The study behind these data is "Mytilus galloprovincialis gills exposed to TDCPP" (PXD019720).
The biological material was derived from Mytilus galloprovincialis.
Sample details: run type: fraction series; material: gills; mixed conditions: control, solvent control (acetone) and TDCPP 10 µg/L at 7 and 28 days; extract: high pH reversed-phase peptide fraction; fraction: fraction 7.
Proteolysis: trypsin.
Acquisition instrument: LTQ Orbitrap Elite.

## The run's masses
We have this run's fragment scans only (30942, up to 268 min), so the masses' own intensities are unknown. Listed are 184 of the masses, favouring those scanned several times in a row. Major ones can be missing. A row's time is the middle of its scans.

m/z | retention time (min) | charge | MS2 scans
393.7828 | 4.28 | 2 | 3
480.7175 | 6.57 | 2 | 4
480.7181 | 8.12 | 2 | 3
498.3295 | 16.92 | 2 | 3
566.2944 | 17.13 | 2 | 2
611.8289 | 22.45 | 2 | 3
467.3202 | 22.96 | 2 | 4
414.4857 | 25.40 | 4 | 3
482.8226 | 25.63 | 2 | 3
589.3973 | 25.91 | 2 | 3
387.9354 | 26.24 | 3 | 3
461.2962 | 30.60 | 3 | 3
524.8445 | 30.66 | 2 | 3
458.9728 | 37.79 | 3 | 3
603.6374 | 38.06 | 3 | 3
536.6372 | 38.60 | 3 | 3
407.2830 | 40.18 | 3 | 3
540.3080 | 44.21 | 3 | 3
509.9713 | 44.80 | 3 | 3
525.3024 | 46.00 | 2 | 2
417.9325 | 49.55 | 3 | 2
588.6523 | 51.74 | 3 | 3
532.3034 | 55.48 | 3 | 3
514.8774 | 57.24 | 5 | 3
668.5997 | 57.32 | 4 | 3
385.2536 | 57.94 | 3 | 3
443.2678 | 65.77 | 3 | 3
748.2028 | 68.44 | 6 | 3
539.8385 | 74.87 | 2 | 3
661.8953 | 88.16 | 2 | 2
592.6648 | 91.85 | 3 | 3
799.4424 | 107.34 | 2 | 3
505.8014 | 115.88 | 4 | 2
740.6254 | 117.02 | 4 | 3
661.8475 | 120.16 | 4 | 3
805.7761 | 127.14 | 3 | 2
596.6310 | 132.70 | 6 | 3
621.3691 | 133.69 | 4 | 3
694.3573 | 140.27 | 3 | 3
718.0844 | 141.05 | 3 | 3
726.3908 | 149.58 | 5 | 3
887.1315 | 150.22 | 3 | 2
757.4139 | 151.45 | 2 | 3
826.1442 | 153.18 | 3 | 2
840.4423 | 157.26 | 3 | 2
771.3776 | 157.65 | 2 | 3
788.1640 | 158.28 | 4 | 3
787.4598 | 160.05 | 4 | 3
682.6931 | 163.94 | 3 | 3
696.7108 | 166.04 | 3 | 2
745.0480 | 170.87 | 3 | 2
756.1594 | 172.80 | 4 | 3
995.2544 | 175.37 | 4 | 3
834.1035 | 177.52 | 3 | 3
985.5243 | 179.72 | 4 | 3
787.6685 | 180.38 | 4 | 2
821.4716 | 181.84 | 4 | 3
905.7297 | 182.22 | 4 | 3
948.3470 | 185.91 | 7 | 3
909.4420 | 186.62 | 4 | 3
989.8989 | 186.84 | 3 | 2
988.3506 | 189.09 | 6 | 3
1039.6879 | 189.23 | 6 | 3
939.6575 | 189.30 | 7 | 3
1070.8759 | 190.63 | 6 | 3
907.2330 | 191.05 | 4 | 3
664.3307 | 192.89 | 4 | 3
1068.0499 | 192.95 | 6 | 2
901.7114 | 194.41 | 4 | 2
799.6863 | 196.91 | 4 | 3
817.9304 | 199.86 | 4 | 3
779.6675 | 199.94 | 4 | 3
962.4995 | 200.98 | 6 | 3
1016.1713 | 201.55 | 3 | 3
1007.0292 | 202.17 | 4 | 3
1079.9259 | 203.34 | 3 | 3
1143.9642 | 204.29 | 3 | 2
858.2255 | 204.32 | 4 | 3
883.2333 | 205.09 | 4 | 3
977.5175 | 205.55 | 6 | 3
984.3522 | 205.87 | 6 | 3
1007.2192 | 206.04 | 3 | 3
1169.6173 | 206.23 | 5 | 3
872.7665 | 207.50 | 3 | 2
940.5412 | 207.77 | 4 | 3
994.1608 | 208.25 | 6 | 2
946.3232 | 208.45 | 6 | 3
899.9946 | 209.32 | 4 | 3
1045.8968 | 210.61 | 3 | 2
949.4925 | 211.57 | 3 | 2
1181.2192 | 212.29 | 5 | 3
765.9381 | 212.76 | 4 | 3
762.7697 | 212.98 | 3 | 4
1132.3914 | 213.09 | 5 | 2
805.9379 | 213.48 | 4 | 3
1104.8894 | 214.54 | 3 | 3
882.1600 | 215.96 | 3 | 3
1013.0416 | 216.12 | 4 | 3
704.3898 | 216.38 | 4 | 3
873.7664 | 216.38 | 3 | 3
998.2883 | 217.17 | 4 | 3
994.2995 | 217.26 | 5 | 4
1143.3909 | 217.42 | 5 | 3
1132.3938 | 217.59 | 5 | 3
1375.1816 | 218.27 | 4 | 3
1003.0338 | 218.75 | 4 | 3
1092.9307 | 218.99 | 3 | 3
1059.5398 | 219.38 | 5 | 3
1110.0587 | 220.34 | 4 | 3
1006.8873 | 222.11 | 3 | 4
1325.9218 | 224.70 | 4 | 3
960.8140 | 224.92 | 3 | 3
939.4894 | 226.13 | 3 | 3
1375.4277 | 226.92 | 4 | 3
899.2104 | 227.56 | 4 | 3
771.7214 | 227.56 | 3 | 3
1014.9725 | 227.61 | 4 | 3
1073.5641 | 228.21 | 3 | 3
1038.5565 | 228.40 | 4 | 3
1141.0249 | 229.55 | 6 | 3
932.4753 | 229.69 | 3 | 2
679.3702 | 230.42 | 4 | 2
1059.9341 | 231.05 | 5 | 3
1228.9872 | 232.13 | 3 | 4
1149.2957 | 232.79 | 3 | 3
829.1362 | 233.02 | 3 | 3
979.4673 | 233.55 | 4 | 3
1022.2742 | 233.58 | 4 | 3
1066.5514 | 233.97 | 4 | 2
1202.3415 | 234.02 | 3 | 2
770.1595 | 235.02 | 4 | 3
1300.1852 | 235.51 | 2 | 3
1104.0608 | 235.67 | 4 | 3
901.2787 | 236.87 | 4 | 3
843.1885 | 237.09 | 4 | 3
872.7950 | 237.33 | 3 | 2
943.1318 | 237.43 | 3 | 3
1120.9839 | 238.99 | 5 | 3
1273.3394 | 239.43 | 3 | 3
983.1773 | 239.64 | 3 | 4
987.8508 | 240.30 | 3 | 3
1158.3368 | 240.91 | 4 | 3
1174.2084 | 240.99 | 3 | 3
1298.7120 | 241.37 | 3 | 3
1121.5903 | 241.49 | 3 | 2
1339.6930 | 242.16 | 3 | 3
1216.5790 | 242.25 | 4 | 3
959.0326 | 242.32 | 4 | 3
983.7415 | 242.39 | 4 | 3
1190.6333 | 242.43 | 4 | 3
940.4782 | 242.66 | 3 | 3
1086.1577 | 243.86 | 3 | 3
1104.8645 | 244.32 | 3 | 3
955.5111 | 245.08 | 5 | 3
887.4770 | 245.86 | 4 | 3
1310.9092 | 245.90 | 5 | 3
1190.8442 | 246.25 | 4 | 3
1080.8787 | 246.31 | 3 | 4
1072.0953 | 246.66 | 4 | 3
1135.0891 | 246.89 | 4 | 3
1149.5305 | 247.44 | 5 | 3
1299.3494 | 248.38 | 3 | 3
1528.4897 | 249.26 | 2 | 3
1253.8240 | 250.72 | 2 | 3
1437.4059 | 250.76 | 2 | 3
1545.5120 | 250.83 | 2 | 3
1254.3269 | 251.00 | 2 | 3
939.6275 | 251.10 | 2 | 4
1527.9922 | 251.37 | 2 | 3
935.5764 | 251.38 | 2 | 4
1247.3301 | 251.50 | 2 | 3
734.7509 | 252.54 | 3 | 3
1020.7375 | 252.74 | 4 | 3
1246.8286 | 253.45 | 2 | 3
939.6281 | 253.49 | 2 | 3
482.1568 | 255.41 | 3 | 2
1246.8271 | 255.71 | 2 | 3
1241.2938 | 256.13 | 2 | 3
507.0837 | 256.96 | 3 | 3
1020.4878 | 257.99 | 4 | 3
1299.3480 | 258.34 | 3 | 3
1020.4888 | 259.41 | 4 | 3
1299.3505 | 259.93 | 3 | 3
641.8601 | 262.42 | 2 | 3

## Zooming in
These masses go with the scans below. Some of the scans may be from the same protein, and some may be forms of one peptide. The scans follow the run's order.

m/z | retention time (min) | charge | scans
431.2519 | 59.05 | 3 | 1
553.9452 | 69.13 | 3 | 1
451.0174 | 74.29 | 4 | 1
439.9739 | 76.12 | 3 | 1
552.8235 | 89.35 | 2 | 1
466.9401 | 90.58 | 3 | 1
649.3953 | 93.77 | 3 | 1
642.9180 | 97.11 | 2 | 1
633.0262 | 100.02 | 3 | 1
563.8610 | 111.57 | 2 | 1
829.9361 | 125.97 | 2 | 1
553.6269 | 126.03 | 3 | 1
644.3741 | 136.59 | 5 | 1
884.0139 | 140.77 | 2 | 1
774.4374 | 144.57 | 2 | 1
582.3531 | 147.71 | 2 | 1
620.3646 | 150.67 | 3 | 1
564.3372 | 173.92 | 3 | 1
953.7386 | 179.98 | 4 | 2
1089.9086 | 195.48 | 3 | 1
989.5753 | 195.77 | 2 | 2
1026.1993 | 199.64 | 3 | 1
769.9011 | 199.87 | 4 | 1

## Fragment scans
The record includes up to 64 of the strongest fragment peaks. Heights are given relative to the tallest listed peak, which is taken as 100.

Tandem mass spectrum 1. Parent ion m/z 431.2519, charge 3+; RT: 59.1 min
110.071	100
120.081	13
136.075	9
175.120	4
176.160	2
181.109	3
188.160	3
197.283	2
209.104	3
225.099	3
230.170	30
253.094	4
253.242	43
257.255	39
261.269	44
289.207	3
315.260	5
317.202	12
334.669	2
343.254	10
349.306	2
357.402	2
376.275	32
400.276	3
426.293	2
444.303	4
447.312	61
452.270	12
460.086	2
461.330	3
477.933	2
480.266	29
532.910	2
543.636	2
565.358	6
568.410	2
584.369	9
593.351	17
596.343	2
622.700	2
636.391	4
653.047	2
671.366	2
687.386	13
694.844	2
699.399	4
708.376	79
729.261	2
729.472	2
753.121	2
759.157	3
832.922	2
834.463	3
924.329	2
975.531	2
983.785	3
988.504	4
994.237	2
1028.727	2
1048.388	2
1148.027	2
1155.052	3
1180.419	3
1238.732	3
Top hit: [+229.1629]-SYLDHAK[+229.1629]
Estimated probability: 99%
Other candidates: none
Ion assignments:
y1 376.28
y2 447.31
y3 584.37
y4 699.40
b1 317.20
b2 480.27
b3 593.35
b4 708.38
a1 289.21
a2 452.27
a3 565.36
int(HA-CO) 181.11
int(HA) 209.10
int(DH-CO) 225.10
int(DH) 253.09
imm(H) 110.07
imm(Y) 136.08
whole tag 230.17

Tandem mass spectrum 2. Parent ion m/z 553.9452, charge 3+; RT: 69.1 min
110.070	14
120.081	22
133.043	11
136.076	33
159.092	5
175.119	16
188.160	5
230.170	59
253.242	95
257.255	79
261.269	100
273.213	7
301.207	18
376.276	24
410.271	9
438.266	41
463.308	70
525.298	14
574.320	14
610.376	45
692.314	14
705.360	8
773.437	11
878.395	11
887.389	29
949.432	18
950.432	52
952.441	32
Top hit: [+229.1629]-AHSC[+57.0215]SDYFSK[+229.1629]
Estimated probability: 99%
Other candidates: none
Ion assignments:
y1 376.28
y2 463.31
y3 610.38
y4 773.44
b1 301.21
b2 438.27
b3 525.30
b6 887.39
a1 273.21
a2 410.27
imm(H) 110.07
imm(F) 120.08
imm(C(cam)) 133.04
imm(Y) 136.08
whole tag 230.17

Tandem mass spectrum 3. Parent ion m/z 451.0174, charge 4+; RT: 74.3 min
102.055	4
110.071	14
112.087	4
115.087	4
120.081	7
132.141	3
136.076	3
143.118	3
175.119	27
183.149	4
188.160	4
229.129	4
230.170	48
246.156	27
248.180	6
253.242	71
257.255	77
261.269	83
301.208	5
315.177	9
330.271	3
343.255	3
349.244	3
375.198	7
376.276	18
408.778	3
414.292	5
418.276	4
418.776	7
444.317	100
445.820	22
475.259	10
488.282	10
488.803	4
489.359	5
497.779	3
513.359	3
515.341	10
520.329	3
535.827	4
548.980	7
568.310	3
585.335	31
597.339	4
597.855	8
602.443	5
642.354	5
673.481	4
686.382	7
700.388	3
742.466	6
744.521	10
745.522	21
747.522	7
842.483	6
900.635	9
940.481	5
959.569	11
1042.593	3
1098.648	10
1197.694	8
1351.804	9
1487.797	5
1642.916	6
Top hit: [+229.1629]-K[+229.1629]AWDRTPLEAR
Estimated probability: 99%
Other candidates: none
Ion assignments:
y1 175.12
y2 246.16
y3 375.20
y4 488.28
y5 585.34
y6 686.38
y7 842.48
b4 959.57
y2-NH3 229.13
y5-NH3 568.31
y8-NH3 940.48
b5-NH3 1098.65
imm(E) 102.06
imm(R-NH3) 112.09
whole tag 230.17

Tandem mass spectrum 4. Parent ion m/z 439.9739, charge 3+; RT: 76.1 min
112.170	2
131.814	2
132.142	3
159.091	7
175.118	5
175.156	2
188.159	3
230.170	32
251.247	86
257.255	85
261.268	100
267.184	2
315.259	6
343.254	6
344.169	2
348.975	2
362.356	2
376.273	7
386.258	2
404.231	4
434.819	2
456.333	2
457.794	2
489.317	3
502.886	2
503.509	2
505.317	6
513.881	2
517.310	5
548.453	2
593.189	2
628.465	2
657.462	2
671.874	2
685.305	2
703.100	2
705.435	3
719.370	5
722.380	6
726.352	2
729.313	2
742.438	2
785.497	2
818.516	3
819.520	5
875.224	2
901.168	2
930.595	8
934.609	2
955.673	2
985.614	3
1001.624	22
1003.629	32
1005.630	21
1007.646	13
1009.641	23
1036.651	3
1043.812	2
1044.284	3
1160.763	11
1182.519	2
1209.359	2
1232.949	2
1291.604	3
Top hit: unassigned

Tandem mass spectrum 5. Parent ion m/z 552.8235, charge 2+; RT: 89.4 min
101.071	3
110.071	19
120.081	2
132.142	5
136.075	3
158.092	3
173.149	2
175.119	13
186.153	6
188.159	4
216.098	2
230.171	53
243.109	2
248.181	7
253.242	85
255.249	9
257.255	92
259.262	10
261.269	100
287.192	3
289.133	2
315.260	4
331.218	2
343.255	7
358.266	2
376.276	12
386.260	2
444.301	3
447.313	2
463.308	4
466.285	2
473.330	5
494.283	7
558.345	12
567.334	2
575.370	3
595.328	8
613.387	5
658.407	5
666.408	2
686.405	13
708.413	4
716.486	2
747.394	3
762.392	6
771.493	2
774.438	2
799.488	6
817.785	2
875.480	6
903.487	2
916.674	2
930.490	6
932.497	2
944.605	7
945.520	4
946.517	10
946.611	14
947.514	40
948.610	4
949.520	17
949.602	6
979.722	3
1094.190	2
Top hit: [+229.1629]-ITNQIMR
Estimated probability: 90%
Other candidates: none
Ion assignments:
y1 175.12
y6 762.39
b1 343.26
b2 444.30
b3 558.35
b4 686.41
b5 799.49
y1-NH3 158.09
y2-NH3 289.13
a1 315.26
a4 658.41
a5 771.49
imm(Q) 101.07
whole tag 230.17

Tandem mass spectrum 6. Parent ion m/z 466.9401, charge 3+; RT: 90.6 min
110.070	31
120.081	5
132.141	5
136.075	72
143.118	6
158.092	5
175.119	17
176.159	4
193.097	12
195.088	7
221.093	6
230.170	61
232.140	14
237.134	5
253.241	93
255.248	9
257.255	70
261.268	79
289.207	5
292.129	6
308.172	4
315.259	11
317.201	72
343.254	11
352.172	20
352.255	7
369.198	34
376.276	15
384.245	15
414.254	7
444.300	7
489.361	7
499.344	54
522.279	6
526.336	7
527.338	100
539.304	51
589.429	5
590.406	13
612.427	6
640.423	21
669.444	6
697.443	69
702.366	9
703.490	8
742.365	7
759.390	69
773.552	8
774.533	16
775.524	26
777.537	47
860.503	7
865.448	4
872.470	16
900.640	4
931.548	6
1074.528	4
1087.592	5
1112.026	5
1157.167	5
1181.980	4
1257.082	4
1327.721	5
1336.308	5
Top hit: [+229.1629]-SPLLGYAVHGR
Estimated probability: 99%
Other candidates: none
Ion assignments:
y1 175.12
y2 232.14
y3 369.20
y5 539.30
y6 702.37
y7 759.39
y8 872.47
b1 317.20
b2 414.25
b3 527.34
b4 640.42
b5 697.44
b6 860.50
b7 931.55
y1-NH3 158.09
y3-NH3 352.17
y5-NH3 522.28
y7-NH3 742.37
a1 289.21
a3 499.34
a4 612.43
a5 669.44
int(GY-CO) 193.10
int(HG) 195.09
int(GY) 221.09
int(VH) 237.13
int(GYA) 292.13
int(AVH) 308.17
imm(H) 110.07
imm(Y) 136.08
whole tag 230.17

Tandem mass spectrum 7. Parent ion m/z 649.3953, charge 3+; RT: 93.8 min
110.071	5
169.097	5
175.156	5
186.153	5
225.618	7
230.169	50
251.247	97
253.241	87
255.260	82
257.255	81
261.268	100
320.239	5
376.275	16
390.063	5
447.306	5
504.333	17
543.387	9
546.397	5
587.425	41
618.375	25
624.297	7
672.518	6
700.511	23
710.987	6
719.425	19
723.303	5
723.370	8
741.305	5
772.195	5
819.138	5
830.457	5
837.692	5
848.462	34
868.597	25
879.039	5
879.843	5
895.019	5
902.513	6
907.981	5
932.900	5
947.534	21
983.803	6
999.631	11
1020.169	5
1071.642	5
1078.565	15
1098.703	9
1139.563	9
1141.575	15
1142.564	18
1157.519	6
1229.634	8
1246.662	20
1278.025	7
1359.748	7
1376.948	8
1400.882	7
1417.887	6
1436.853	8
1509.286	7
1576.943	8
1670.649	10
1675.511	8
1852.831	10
Top hit: [+229.1629]-K[+229.1629]IPAMVETNQK[+229.1629]
Estimated probability: 99%
Other candidates: none
Ion assignments:
y1 376.28
y2 504.33
y3 618.38
y4 719.43
y5 848.46
y6 947.53
y7 1078.57
y9 1246.66
y10 1359.75
b1 587.43
b2 700.51
b4 868.60
b5 999.63
b6 1098.70
y5-H2O 830.46
y9-NH3 1229.63
a2 672.52
whole tag 230.17

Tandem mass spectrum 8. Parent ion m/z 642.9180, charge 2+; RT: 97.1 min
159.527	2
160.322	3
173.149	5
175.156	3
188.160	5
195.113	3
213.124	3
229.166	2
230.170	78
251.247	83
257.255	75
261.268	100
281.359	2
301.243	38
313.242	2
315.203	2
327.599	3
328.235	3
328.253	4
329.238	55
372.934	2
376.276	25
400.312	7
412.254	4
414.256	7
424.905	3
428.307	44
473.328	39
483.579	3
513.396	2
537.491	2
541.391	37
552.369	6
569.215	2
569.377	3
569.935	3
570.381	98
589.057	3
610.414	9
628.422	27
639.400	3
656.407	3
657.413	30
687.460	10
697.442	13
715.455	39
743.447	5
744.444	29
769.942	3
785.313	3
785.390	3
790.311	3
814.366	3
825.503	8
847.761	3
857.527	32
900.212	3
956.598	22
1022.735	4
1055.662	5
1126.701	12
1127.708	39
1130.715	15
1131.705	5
Top hit: [+229.1629]-VVLSSPPK[+229.1629]
Estimated probability: 99%
Other candidates: none
Ion assignments:
y1 376.28
y2 473.33
y3 570.38
y4 657.41
y5 744.44
y6 857.53
y7 956.60
b1 329.24
b2 428.31
b3 541.39
b4 628.42
b5 715.46
y3-H2O 552.37
y4-H2O 639.40
b4-H2O 610.41
b5-H2O 697.44
a1 301.24
a2 400.31
a3 513.40
a5 687.46
int(PP) 195.11
whole tag 230.17

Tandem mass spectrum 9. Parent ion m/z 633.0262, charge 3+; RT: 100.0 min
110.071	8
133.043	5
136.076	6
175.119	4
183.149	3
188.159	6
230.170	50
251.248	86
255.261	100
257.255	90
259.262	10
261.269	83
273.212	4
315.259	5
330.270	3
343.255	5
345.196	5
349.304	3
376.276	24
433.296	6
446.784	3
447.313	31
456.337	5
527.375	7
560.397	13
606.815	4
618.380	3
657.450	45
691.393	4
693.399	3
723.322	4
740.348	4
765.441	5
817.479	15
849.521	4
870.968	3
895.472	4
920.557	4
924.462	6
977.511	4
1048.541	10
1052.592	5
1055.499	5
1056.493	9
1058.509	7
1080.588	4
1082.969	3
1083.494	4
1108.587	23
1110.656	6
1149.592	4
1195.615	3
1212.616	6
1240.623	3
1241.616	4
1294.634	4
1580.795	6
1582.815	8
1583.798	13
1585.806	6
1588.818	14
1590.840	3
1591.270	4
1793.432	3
Top hit: [+229.1629]-DK[+229.1629]FAC[+57.0215]C[+57.0215]PLAK[+229.1629]
Estimated probability: 99%
Other candidates: none
Ion assignments:
y1 376.28
y2 447.31
y3 560.40
y4 657.45
y5 817.48
y6 977.51
y7 1048.54
y8 1195.62
b1 345.20
b3 849.52
b4 920.56
b5 1080.59
b6 1240.62
a5 1052.59
imm(C(cam)) 133.04
whole tag 230.17
b6 isotope 1241.62

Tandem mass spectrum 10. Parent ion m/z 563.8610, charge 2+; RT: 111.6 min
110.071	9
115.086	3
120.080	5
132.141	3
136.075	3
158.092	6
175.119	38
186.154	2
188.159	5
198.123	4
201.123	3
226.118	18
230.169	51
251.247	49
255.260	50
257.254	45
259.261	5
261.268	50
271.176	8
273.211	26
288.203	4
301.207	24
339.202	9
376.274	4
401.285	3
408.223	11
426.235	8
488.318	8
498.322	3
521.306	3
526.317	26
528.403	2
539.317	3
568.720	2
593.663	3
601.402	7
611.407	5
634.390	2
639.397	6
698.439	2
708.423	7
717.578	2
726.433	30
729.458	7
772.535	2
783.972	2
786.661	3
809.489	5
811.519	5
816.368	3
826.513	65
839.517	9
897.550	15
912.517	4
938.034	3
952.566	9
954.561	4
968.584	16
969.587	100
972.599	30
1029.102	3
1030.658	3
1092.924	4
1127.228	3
Top hit: [+229.1629]-APQISILR
Estimated probability: 99%
Other candidates: none
Ion assignments:
y1 175.12
y2 288.20
y3 401.29
y4 488.32
y5 601.40
y6 729.46
y7 826.51
b1 301.21
b3 526.32
b4 639.40
b5 726.43
b6 839.52
y1-NH3 158.09
y2-NH3 271.18
y7-NH3 809.49
b5-H2O 708.42
a1 273.21
a3 498.32
a4 611.41
a5 698.44
a6 811.52
int(PQI) 339.20
int(PQIS) 426.24
int(PQISI) 539.32
whole tag 230.17

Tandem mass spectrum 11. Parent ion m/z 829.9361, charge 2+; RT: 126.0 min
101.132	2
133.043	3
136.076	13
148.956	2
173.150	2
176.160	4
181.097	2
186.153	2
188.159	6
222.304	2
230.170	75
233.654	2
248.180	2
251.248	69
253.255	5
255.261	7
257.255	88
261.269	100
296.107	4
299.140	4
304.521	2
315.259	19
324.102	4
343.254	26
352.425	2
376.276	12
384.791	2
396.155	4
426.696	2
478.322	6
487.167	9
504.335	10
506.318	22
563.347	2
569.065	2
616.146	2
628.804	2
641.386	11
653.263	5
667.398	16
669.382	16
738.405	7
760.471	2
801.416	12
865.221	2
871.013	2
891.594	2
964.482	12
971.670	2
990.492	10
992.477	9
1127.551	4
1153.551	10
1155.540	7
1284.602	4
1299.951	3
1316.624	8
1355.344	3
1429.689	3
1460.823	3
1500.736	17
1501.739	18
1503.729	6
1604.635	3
Top hit: [+229.1629]-LYYC[+57.0215]YYQK[+229.1629]
Estimated probability: 99%
Other candidates: none
Ion assignments:
y1 376.28
y2 504.34
y3 667.40
y5 990.49
y6 1153.55
y7 1316.62
b1 343.25
b2 506.32
b3 669.38
b5 992.48
b6 1155.54
a1 315.26
a2 478.32
a3 641.39
a5 964.48
a6 1127.55
int(YYC[+57.0215]) 487.17
imm(C(cam)) 133.04
imm(Y) 136.08
whole tag 230.17

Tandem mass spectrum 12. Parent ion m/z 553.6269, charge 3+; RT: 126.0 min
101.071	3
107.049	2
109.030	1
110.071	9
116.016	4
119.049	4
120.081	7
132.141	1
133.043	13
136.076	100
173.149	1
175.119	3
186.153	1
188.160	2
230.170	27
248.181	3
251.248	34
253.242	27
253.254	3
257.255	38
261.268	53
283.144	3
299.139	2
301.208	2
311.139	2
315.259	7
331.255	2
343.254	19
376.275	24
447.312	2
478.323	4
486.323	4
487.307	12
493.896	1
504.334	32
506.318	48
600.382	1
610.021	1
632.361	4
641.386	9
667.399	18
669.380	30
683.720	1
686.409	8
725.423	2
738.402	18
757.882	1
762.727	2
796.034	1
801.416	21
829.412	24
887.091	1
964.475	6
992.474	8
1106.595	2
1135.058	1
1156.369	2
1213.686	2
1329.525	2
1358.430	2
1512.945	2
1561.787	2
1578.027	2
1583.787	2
Same neutral mass as scan 11, at another charge and at about the same time. Shared peaks include that scan's b1, b2, b3, b5, y1, y2 and y3.
Top hit: [+229.1629]-LYYC[+57.0215]YYQK[+229.1629]
Estimated probability: 99%
Other candidates: none
Ion assignments:
y1 376.28
y2 504.33
y3 667.40
b1 343.25
b2 506.32
b3 669.38
b4 829.41
b5 992.47
y2-H2O 486.32
y2-NH3 487.31
a1 315.26
a2 478.32
a3 641.39
a4 801.42
a5 964.48
imm(Q) 101.07
imm(C(cam)) 133.04
imm(Y) 136.08
whole tag 230.17

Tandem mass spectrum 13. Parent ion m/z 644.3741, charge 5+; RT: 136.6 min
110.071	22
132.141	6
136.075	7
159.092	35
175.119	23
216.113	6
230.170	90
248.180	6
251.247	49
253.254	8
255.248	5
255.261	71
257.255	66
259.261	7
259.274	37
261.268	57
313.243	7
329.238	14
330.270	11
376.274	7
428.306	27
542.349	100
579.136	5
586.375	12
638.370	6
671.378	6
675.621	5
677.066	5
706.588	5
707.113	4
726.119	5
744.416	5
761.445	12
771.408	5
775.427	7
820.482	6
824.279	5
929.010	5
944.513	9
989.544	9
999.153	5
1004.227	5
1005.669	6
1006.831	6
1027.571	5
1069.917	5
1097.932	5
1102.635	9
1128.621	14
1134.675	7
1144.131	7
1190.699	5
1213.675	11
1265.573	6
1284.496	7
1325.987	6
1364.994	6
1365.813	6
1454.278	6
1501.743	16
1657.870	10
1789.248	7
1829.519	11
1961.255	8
Top hit: [+229.1629]-VVNPHK[+229.1629]VEVVGGWQQILDNK[+229.1629]DR
Estimated probability: 90%
Other candidates: none
Ion assignments:
y1 175.12
y4 761.45
y7 1102.64
y14^2+ 929.01
b1 329.24
b2 428.31
b3 542.35
y4-NH3 744.42
y8-NH3 1213.68
int(K[+229.1629]VE) 586.38
int(PHK[+229.1629]VE) 820.48
imm(H) 110.07
imm(W) 159.09
whole tag 230.17

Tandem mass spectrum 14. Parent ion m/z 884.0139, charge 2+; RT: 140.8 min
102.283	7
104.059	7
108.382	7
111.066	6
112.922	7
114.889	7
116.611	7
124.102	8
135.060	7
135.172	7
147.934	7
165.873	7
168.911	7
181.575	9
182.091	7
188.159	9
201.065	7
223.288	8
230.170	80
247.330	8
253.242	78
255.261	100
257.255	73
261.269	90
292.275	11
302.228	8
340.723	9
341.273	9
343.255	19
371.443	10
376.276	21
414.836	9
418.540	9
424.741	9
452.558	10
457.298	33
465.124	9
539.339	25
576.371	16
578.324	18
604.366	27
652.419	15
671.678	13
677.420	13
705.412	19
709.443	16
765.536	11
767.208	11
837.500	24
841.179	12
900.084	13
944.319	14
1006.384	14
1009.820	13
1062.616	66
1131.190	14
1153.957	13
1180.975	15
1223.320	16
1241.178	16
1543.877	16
Top hit: [+229.1629]-INFTPQGAGIYK[+229.1629]
Estimated probability: 99%
Other candidates: none
Ion assignments:
y1 376.28
y2 539.34
y3 652.42
y4 709.44
y6 837.50
y8 1062.62
b1 343.26
b2 457.30
b3 604.37
b4 705.41
a3 576.37
a4 677.42
whole tag 230.17

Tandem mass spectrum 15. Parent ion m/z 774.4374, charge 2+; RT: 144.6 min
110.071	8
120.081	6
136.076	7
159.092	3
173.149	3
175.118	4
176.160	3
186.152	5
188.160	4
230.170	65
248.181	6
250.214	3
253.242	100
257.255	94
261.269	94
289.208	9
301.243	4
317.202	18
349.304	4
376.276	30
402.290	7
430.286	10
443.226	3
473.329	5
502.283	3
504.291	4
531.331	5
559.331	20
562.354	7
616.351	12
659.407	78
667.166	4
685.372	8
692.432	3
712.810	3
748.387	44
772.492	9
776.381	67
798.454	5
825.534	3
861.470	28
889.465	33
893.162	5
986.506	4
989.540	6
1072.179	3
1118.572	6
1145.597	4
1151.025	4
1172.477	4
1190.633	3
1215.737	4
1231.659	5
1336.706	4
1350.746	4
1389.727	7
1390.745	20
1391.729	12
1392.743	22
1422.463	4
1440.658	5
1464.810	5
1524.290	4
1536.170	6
Top hit: [+229.1629]-SLEGC[+57.0215]LPWK[+229.1629]
Estimated probability: 99%
Other candidates: none
Ion assignments:
y1 376.28
y2 562.35
y3 659.41
y4 772.49
y6 989.54
b1 317.20
b2 430.29
b3 559.33
b4 616.35
b5 776.38
b6 889.47
a1 289.21
a2 402.29
a3 531.33
a5 748.39
a6 861.47
imm(W) 159.09
whole tag 230.17

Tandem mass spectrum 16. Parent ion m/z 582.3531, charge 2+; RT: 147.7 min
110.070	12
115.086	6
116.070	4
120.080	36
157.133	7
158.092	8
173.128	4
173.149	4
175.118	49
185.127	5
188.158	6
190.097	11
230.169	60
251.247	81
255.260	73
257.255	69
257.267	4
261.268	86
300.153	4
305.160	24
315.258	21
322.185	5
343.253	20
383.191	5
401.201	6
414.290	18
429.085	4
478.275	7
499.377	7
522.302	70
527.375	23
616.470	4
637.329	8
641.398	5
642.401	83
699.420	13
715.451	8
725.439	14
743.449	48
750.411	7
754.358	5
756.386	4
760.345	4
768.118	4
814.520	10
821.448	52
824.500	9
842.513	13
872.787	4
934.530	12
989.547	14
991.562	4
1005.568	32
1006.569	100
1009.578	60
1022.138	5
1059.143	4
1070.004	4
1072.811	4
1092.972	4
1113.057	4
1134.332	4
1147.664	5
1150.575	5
Top hit: [+229.1629]-IALDTVFR
Estimated probability: 99%
Other candidates: none
Ion assignments:
y1 175.12
y2 322.19
y4 522.30
y5 637.33
y6 750.41
y7 821.45
b1 343.25
b2 414.29
b3 527.38
b4 642.40
b5 743.45
b6 842.51
y1-NH3 158.09
y2-NH3 305.16
b5-H2O 725.44
b6-H2O 824.50
a1 315.26
a3 499.38
a5 715.45
a6 814.52
int(AL-CO) 157.13
int(AL) 185.13
int(ALD) 300.15
int(ALDT) 401.20
imm(F) 120.08
whole tag 230.17

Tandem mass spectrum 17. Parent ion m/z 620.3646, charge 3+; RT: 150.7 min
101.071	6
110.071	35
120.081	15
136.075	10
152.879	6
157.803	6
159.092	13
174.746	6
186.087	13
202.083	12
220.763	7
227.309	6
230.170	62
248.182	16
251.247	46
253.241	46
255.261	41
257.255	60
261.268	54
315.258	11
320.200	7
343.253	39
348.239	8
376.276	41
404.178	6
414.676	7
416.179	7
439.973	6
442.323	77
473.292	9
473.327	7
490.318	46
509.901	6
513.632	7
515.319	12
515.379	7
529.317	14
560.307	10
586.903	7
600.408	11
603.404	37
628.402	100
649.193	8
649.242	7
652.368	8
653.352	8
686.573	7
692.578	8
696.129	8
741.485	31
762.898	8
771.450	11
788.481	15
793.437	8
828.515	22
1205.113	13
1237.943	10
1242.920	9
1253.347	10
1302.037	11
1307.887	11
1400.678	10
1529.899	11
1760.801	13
Top hit: [+229.1629]-IVWISNEGQLNK[+229.1629]
Estimated probability: 99%
Other candidates: none
Ion assignments:
y1 376.28
y2 490.32
y3 603.40
y5 788.48
b1 343.25
b2 442.32
b3 628.40
b4 741.49
b5 828.52
y2-NH3 473.29
y5-NH3 771.45
a1 315.26
a3 600.41
imm(Q) 101.07
imm(W) 159.09
whole tag 230.17

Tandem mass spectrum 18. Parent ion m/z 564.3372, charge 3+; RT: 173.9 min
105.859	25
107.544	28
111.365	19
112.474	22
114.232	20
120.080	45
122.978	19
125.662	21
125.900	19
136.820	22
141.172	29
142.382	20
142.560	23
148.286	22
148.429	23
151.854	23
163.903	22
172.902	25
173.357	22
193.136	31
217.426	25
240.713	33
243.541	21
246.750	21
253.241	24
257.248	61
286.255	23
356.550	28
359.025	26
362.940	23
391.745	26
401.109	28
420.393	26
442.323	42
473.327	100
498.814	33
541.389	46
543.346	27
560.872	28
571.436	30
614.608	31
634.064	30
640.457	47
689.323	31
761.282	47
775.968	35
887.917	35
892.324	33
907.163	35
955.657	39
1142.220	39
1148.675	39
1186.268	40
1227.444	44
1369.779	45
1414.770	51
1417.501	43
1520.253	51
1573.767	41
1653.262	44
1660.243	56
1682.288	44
Top hit: [+229.1629]-VLVVFADNMPK[+229.1629]
Estimated probability: 90%
Other candidates: none
Ion assignments:
y2 473.33
b2 442.32
b3 541.39
b4 640.46
imm(F) 120.08

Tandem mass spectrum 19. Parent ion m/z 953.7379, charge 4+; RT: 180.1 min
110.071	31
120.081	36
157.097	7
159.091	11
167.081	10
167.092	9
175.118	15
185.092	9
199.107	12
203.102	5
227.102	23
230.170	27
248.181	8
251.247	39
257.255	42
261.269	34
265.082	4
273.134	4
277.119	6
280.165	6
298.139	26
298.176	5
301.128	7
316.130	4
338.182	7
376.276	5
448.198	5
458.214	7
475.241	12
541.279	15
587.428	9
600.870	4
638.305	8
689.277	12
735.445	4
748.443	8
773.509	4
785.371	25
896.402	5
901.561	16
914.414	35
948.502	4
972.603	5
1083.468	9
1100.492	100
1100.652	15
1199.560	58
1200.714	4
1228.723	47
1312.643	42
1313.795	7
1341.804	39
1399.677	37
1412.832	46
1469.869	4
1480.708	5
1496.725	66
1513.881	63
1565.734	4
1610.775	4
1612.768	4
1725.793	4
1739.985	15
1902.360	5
Top hit: [+229.1629]-K[+229.1629]WQAQQLATPEAFEDNPSLVWEFYHYR
Estimated probability: 99%
Other candidates: none
Ion assignments:
y1 175.12
y2 338.18
y3 475.24
y4 638.31
y5 785.37
y6 914.41
y7 1100.49
y8 1199.56
y9 1312.64
y10 1399.68
y11 1496.73
y12 1610.78
y13 1725.79
b1 587.43
b2 773.51
b3 901.56
b4 972.60
b5 1100.65
b6 1228.72
b7 1341.80
b8 1412.83
b9 1513.88
b11 1739.99
y3-NH3 458.21
y6-H2O 896.40
y7-NH3 1083.47
b9-H2O^2+ 748.44
int(PS-CO) 157.10
int(PS-H2O) 167.08
int(PS) 185.09
int(TP) 199.11
int(PE) 227.10
int(YH-CO) 273.13
int(FE) 277.12
int(PSL-H2O) 280.17
int(PEA) 298.14
int(PSL) 298.18
int(YH) 301.13
int(WE) 316.13
int(FYH) 448.20
int(PEAFED) 689.28
imm(H) 110.07
imm(F) 120.08
imm(W) 159.09
whole tag 230.17

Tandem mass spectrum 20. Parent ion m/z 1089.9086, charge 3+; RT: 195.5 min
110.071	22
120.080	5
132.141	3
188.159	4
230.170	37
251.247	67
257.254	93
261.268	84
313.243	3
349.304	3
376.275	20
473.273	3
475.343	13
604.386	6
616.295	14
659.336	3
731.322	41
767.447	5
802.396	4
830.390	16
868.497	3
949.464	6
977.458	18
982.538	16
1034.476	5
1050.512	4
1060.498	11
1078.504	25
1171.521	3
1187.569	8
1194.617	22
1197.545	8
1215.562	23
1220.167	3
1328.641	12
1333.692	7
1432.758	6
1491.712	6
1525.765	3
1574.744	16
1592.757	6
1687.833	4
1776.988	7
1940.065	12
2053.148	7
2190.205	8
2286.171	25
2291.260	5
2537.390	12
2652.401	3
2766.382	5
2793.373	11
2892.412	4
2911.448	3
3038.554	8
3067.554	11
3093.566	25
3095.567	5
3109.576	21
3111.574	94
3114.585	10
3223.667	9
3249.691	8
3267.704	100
Top hit: [+229.1629]-DHMIYAK[+229.1629]FNGDAVP[+15.9949]GSPFTIEVIDR as its M+1 isotope
Estimated probability: 30%
Other candidates: [+229.1629]-DHM[+15.9949]IYAK[+229.1629]FNGDAVPGSPFTIEVIDR as its M+1 isotope, probability 20%
Ion assignments for the leading candidate:
b22^2+ 1432.76
imm(H) 110.07
imm(F) 120.08
whole tag 230.17

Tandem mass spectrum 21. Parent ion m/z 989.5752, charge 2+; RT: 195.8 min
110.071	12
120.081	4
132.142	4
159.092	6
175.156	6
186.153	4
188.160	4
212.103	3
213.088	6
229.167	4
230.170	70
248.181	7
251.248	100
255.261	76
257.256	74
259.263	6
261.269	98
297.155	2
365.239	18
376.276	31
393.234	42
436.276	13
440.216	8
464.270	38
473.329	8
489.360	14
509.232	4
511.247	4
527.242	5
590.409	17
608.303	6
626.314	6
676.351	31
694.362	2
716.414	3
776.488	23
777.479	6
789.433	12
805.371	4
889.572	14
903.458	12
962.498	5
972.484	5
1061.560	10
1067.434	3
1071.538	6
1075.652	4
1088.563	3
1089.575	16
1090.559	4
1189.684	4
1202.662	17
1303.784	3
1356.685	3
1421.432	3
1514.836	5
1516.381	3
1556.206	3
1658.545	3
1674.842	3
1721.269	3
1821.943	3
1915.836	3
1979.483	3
Top hit: [+229.1629]-YAPDLNSVIWTIK[+229.1629]
Estimated probability: 99%
Other candidates: none
Ion assignments:
y1 376.28
y2 489.36
y3 590.41
y4 776.49
y5 889.57
b1 393.23
b2 464.27
b4 676.35
b5 789.43
b8 1089.58
b9 1202.66
a1 365.24
a2 436.28
int(PDLN) 440.22
int(PDLNSV) 626.31
imm(W) 159.09
whole tag 230.17

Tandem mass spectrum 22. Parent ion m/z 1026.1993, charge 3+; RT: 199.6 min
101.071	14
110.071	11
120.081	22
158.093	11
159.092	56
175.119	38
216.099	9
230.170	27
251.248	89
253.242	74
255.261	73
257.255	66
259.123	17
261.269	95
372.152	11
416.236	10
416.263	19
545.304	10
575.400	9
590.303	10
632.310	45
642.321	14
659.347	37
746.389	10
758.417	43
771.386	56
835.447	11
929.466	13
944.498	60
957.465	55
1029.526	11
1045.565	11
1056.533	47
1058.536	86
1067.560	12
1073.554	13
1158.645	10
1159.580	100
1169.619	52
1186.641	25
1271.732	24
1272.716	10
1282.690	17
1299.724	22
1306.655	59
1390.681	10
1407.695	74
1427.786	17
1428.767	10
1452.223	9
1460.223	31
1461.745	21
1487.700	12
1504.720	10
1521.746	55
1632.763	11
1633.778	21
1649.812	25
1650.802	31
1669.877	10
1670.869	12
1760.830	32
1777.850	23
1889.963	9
Top hit: [+229.1629]-GETDRWVLIQQNTFTNWVNEQLR
Estimated probability: 99%
Other candidates: none
Ion assignments:
y1 175.12
y3 416.26
y4 545.30
y5 659.35
y6 758.42
y7 944.50
y8 1058.54
y9 1159.58
y10 1306.66
y11 1407.70
y12 1521.75
y13 1649.81
y14 1777.85
b2 416.24
b4 632.31
b7 1073.55
b8 1186.64
b9 1299.72
b10 1427.79
b12 1669.88
b12^2+ 835.45
y1-NH3 158.09
y5-NH3 642.32
y11-NH3 1390.68
y12-NH3 1504.72
y13-NH3 1632.76
y14-NH3 1760.83
b5-NH3 771.39
b6-NH3 957.47
b7-NH3 1056.53
b8-NH3 1169.62
b9-NH3 1282.69
a7 1045.57
a8 1158.65
a9 1271.73
int(NT) 216.10
int(NEQ) 372.15
imm(Q) 101.07
imm(F) 120.08
imm(W) 159.09
whole tag 230.17
y13-NH3 isotope 1633.78
y13 isotope 1650.80
b12 isotope 1670.87

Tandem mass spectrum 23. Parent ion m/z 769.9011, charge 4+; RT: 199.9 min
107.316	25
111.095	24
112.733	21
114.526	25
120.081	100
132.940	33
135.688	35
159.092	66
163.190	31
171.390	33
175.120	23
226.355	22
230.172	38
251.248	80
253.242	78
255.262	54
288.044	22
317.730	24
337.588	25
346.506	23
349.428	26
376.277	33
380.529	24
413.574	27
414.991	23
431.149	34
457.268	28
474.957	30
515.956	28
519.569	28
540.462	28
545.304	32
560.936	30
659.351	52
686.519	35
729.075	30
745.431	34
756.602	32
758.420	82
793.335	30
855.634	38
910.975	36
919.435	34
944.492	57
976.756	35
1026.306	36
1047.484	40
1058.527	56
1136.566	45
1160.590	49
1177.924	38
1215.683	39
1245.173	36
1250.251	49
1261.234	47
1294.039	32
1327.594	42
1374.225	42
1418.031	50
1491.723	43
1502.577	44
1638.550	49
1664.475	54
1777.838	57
The same neutral mass as scan 22, at another charge and at about the same time. Recurring here: scan 22's y1, y4, y5, y6, y7, y8 and y14.
Top hit: [+229.1629]-GETDRWVLIQQNTFTNWVNEQLR
Estimated probability: 90%
Other candidates: none
Ion assignments:
y1 175.12
y4 545.30
y5 659.35
y6 758.42
y7 944.49
y8 1058.53
y14 1777.84
y18-NH3^2+ 1136.57
imm(F) 120.08
imm(W) 159.09
whole tag 230.17

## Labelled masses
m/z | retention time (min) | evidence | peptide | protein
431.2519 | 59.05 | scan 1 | [+229.1629]-SYLDHAK[+229.1629] | Multifunctional fusion protein (A0A8B6HF71)
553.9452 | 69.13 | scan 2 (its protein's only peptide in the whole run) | [+229.1629]-AHSC[+57.0215]SDYFSK[+229.1629] | Uncharacterized protein (A0A8B6CS92) (rests on one peptide)
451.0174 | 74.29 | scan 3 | [+229.1629]-K[+229.1629]AWDRTPLEAR | Multifunctional fusion protein (A0A8B6HF71)
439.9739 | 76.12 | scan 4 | unknown | -
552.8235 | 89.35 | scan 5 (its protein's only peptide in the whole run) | [+229.1629]-ITNQIMR | DUF5580 domain-containing protein (A0A8B6HJE2) (rests on one peptide)
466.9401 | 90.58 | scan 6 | [+229.1629]-SPLLGYAVHGR | Filamin (A0A8B6DL76)
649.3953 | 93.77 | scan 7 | [+229.1629]-K[+229.1629]IPAMVETNQK[+229.1629] | Protein kinase domain-containing protein (A0A8B6EB92)
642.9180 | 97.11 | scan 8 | [+229.1629]-VVLSSPPK[+229.1629] | Filamin (A0A8B6DL76)
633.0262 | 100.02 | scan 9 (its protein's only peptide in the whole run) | [+229.1629]-DK[+229.1629]FAC[+57.0215]C[+57.0215]PLAK[+229.1629] | Granulins domain-containing protein (A0A8B6H4V6) (rests on one peptide)
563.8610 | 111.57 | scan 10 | [+229.1629]-APQISILR | Protein kinase domain-containing protein (A0A8B6EB92)
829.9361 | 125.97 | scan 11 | [+229.1629]-LYYC[+57.0215]YYQK[+229.1629] | apelB
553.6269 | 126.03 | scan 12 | [+229.1629]-LYYC[+57.0215]YYQK[+229.1629] | apelB
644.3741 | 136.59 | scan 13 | [+229.1629]-VVNPHK[+229.1629]VEVVGGWQQILDNK[+229.1629]DR | Filamin (A0A8B6DL76)
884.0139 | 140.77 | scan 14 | [+229.1629]-INFTPQGAGIYK[+229.1629] | Filamin (A0A8B6DL76)
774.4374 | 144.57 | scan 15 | [+229.1629]-SLEGC[+57.0215]LPWK[+229.1629] | Lysophospholipase III (A0A8B6FFE2)
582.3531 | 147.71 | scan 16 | [+229.1629]-IALDTVFR | Band 7 domain-containing protein (A0A8B6C4D5)
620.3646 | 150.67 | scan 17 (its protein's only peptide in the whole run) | [+229.1629]-IVWISNEGQLNK[+229.1629] | Neurexin (A0A8B6DK71) (rests on one peptide)
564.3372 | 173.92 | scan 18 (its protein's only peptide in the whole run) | [+229.1629]-VLVVFADNMPK[+229.1629] | SH3-domain binding protein 2 (A0A8B6DLQ6) (rests on one peptide)
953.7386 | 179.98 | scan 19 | [+229.1629]-K[+229.1629]WQAQQLATPEAFEDNPSLVWEFYHYR | NAD-dependent protein deacylase (A0A8B6D7Z2)
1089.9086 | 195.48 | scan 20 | [+229.1629]-DHMIYAK[+229.1629]FNGDAVP[+15.9949]GSPFTIEVIDR as its M+1 isotope (only a guess) | Filamin (A0A8B6DL76), if the peptide is right
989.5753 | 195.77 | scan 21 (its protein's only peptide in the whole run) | [+229.1629]-YAPDLNSVIWTIK[+229.1629] | AP-1 complex subunit mu (A0A8B6GHK9) (rests on one peptide)
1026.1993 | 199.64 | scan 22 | [+229.1629]-GETDRWVLIQQNTFTNWVNEQLR | Filamin (A0A8B6DL76)
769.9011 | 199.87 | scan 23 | [+229.1629]-GETDRWVLIQQNTFTNWVNEQLR | Filamin (A0A8B6DL76)

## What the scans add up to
- Scans 1 and 3: 2 peptides of Multifunctional fusion protein (MGAL_10B087432, A0A8B6HF71). These scans cover residues 120-130 and 409-415 of its 557 residues.
- Scans 6, 8, 13, 14, 22 and 23: 5 peptides of Filamin (MGAL_10B000650, A0A8B6DL76). These scans cover residues 18-40, 345-352, 579-590, 1633-1654 and 1726-1736 of its 2050 residues. Scan 20 may belong here too.
- Scans 7 and 10: 2 peptides of Protein kinase domain-containing protein (MGAL_10B061119, A0A8B6EB92). These scans cover residues 700-710 and 1182-1189 of its 1234 residues.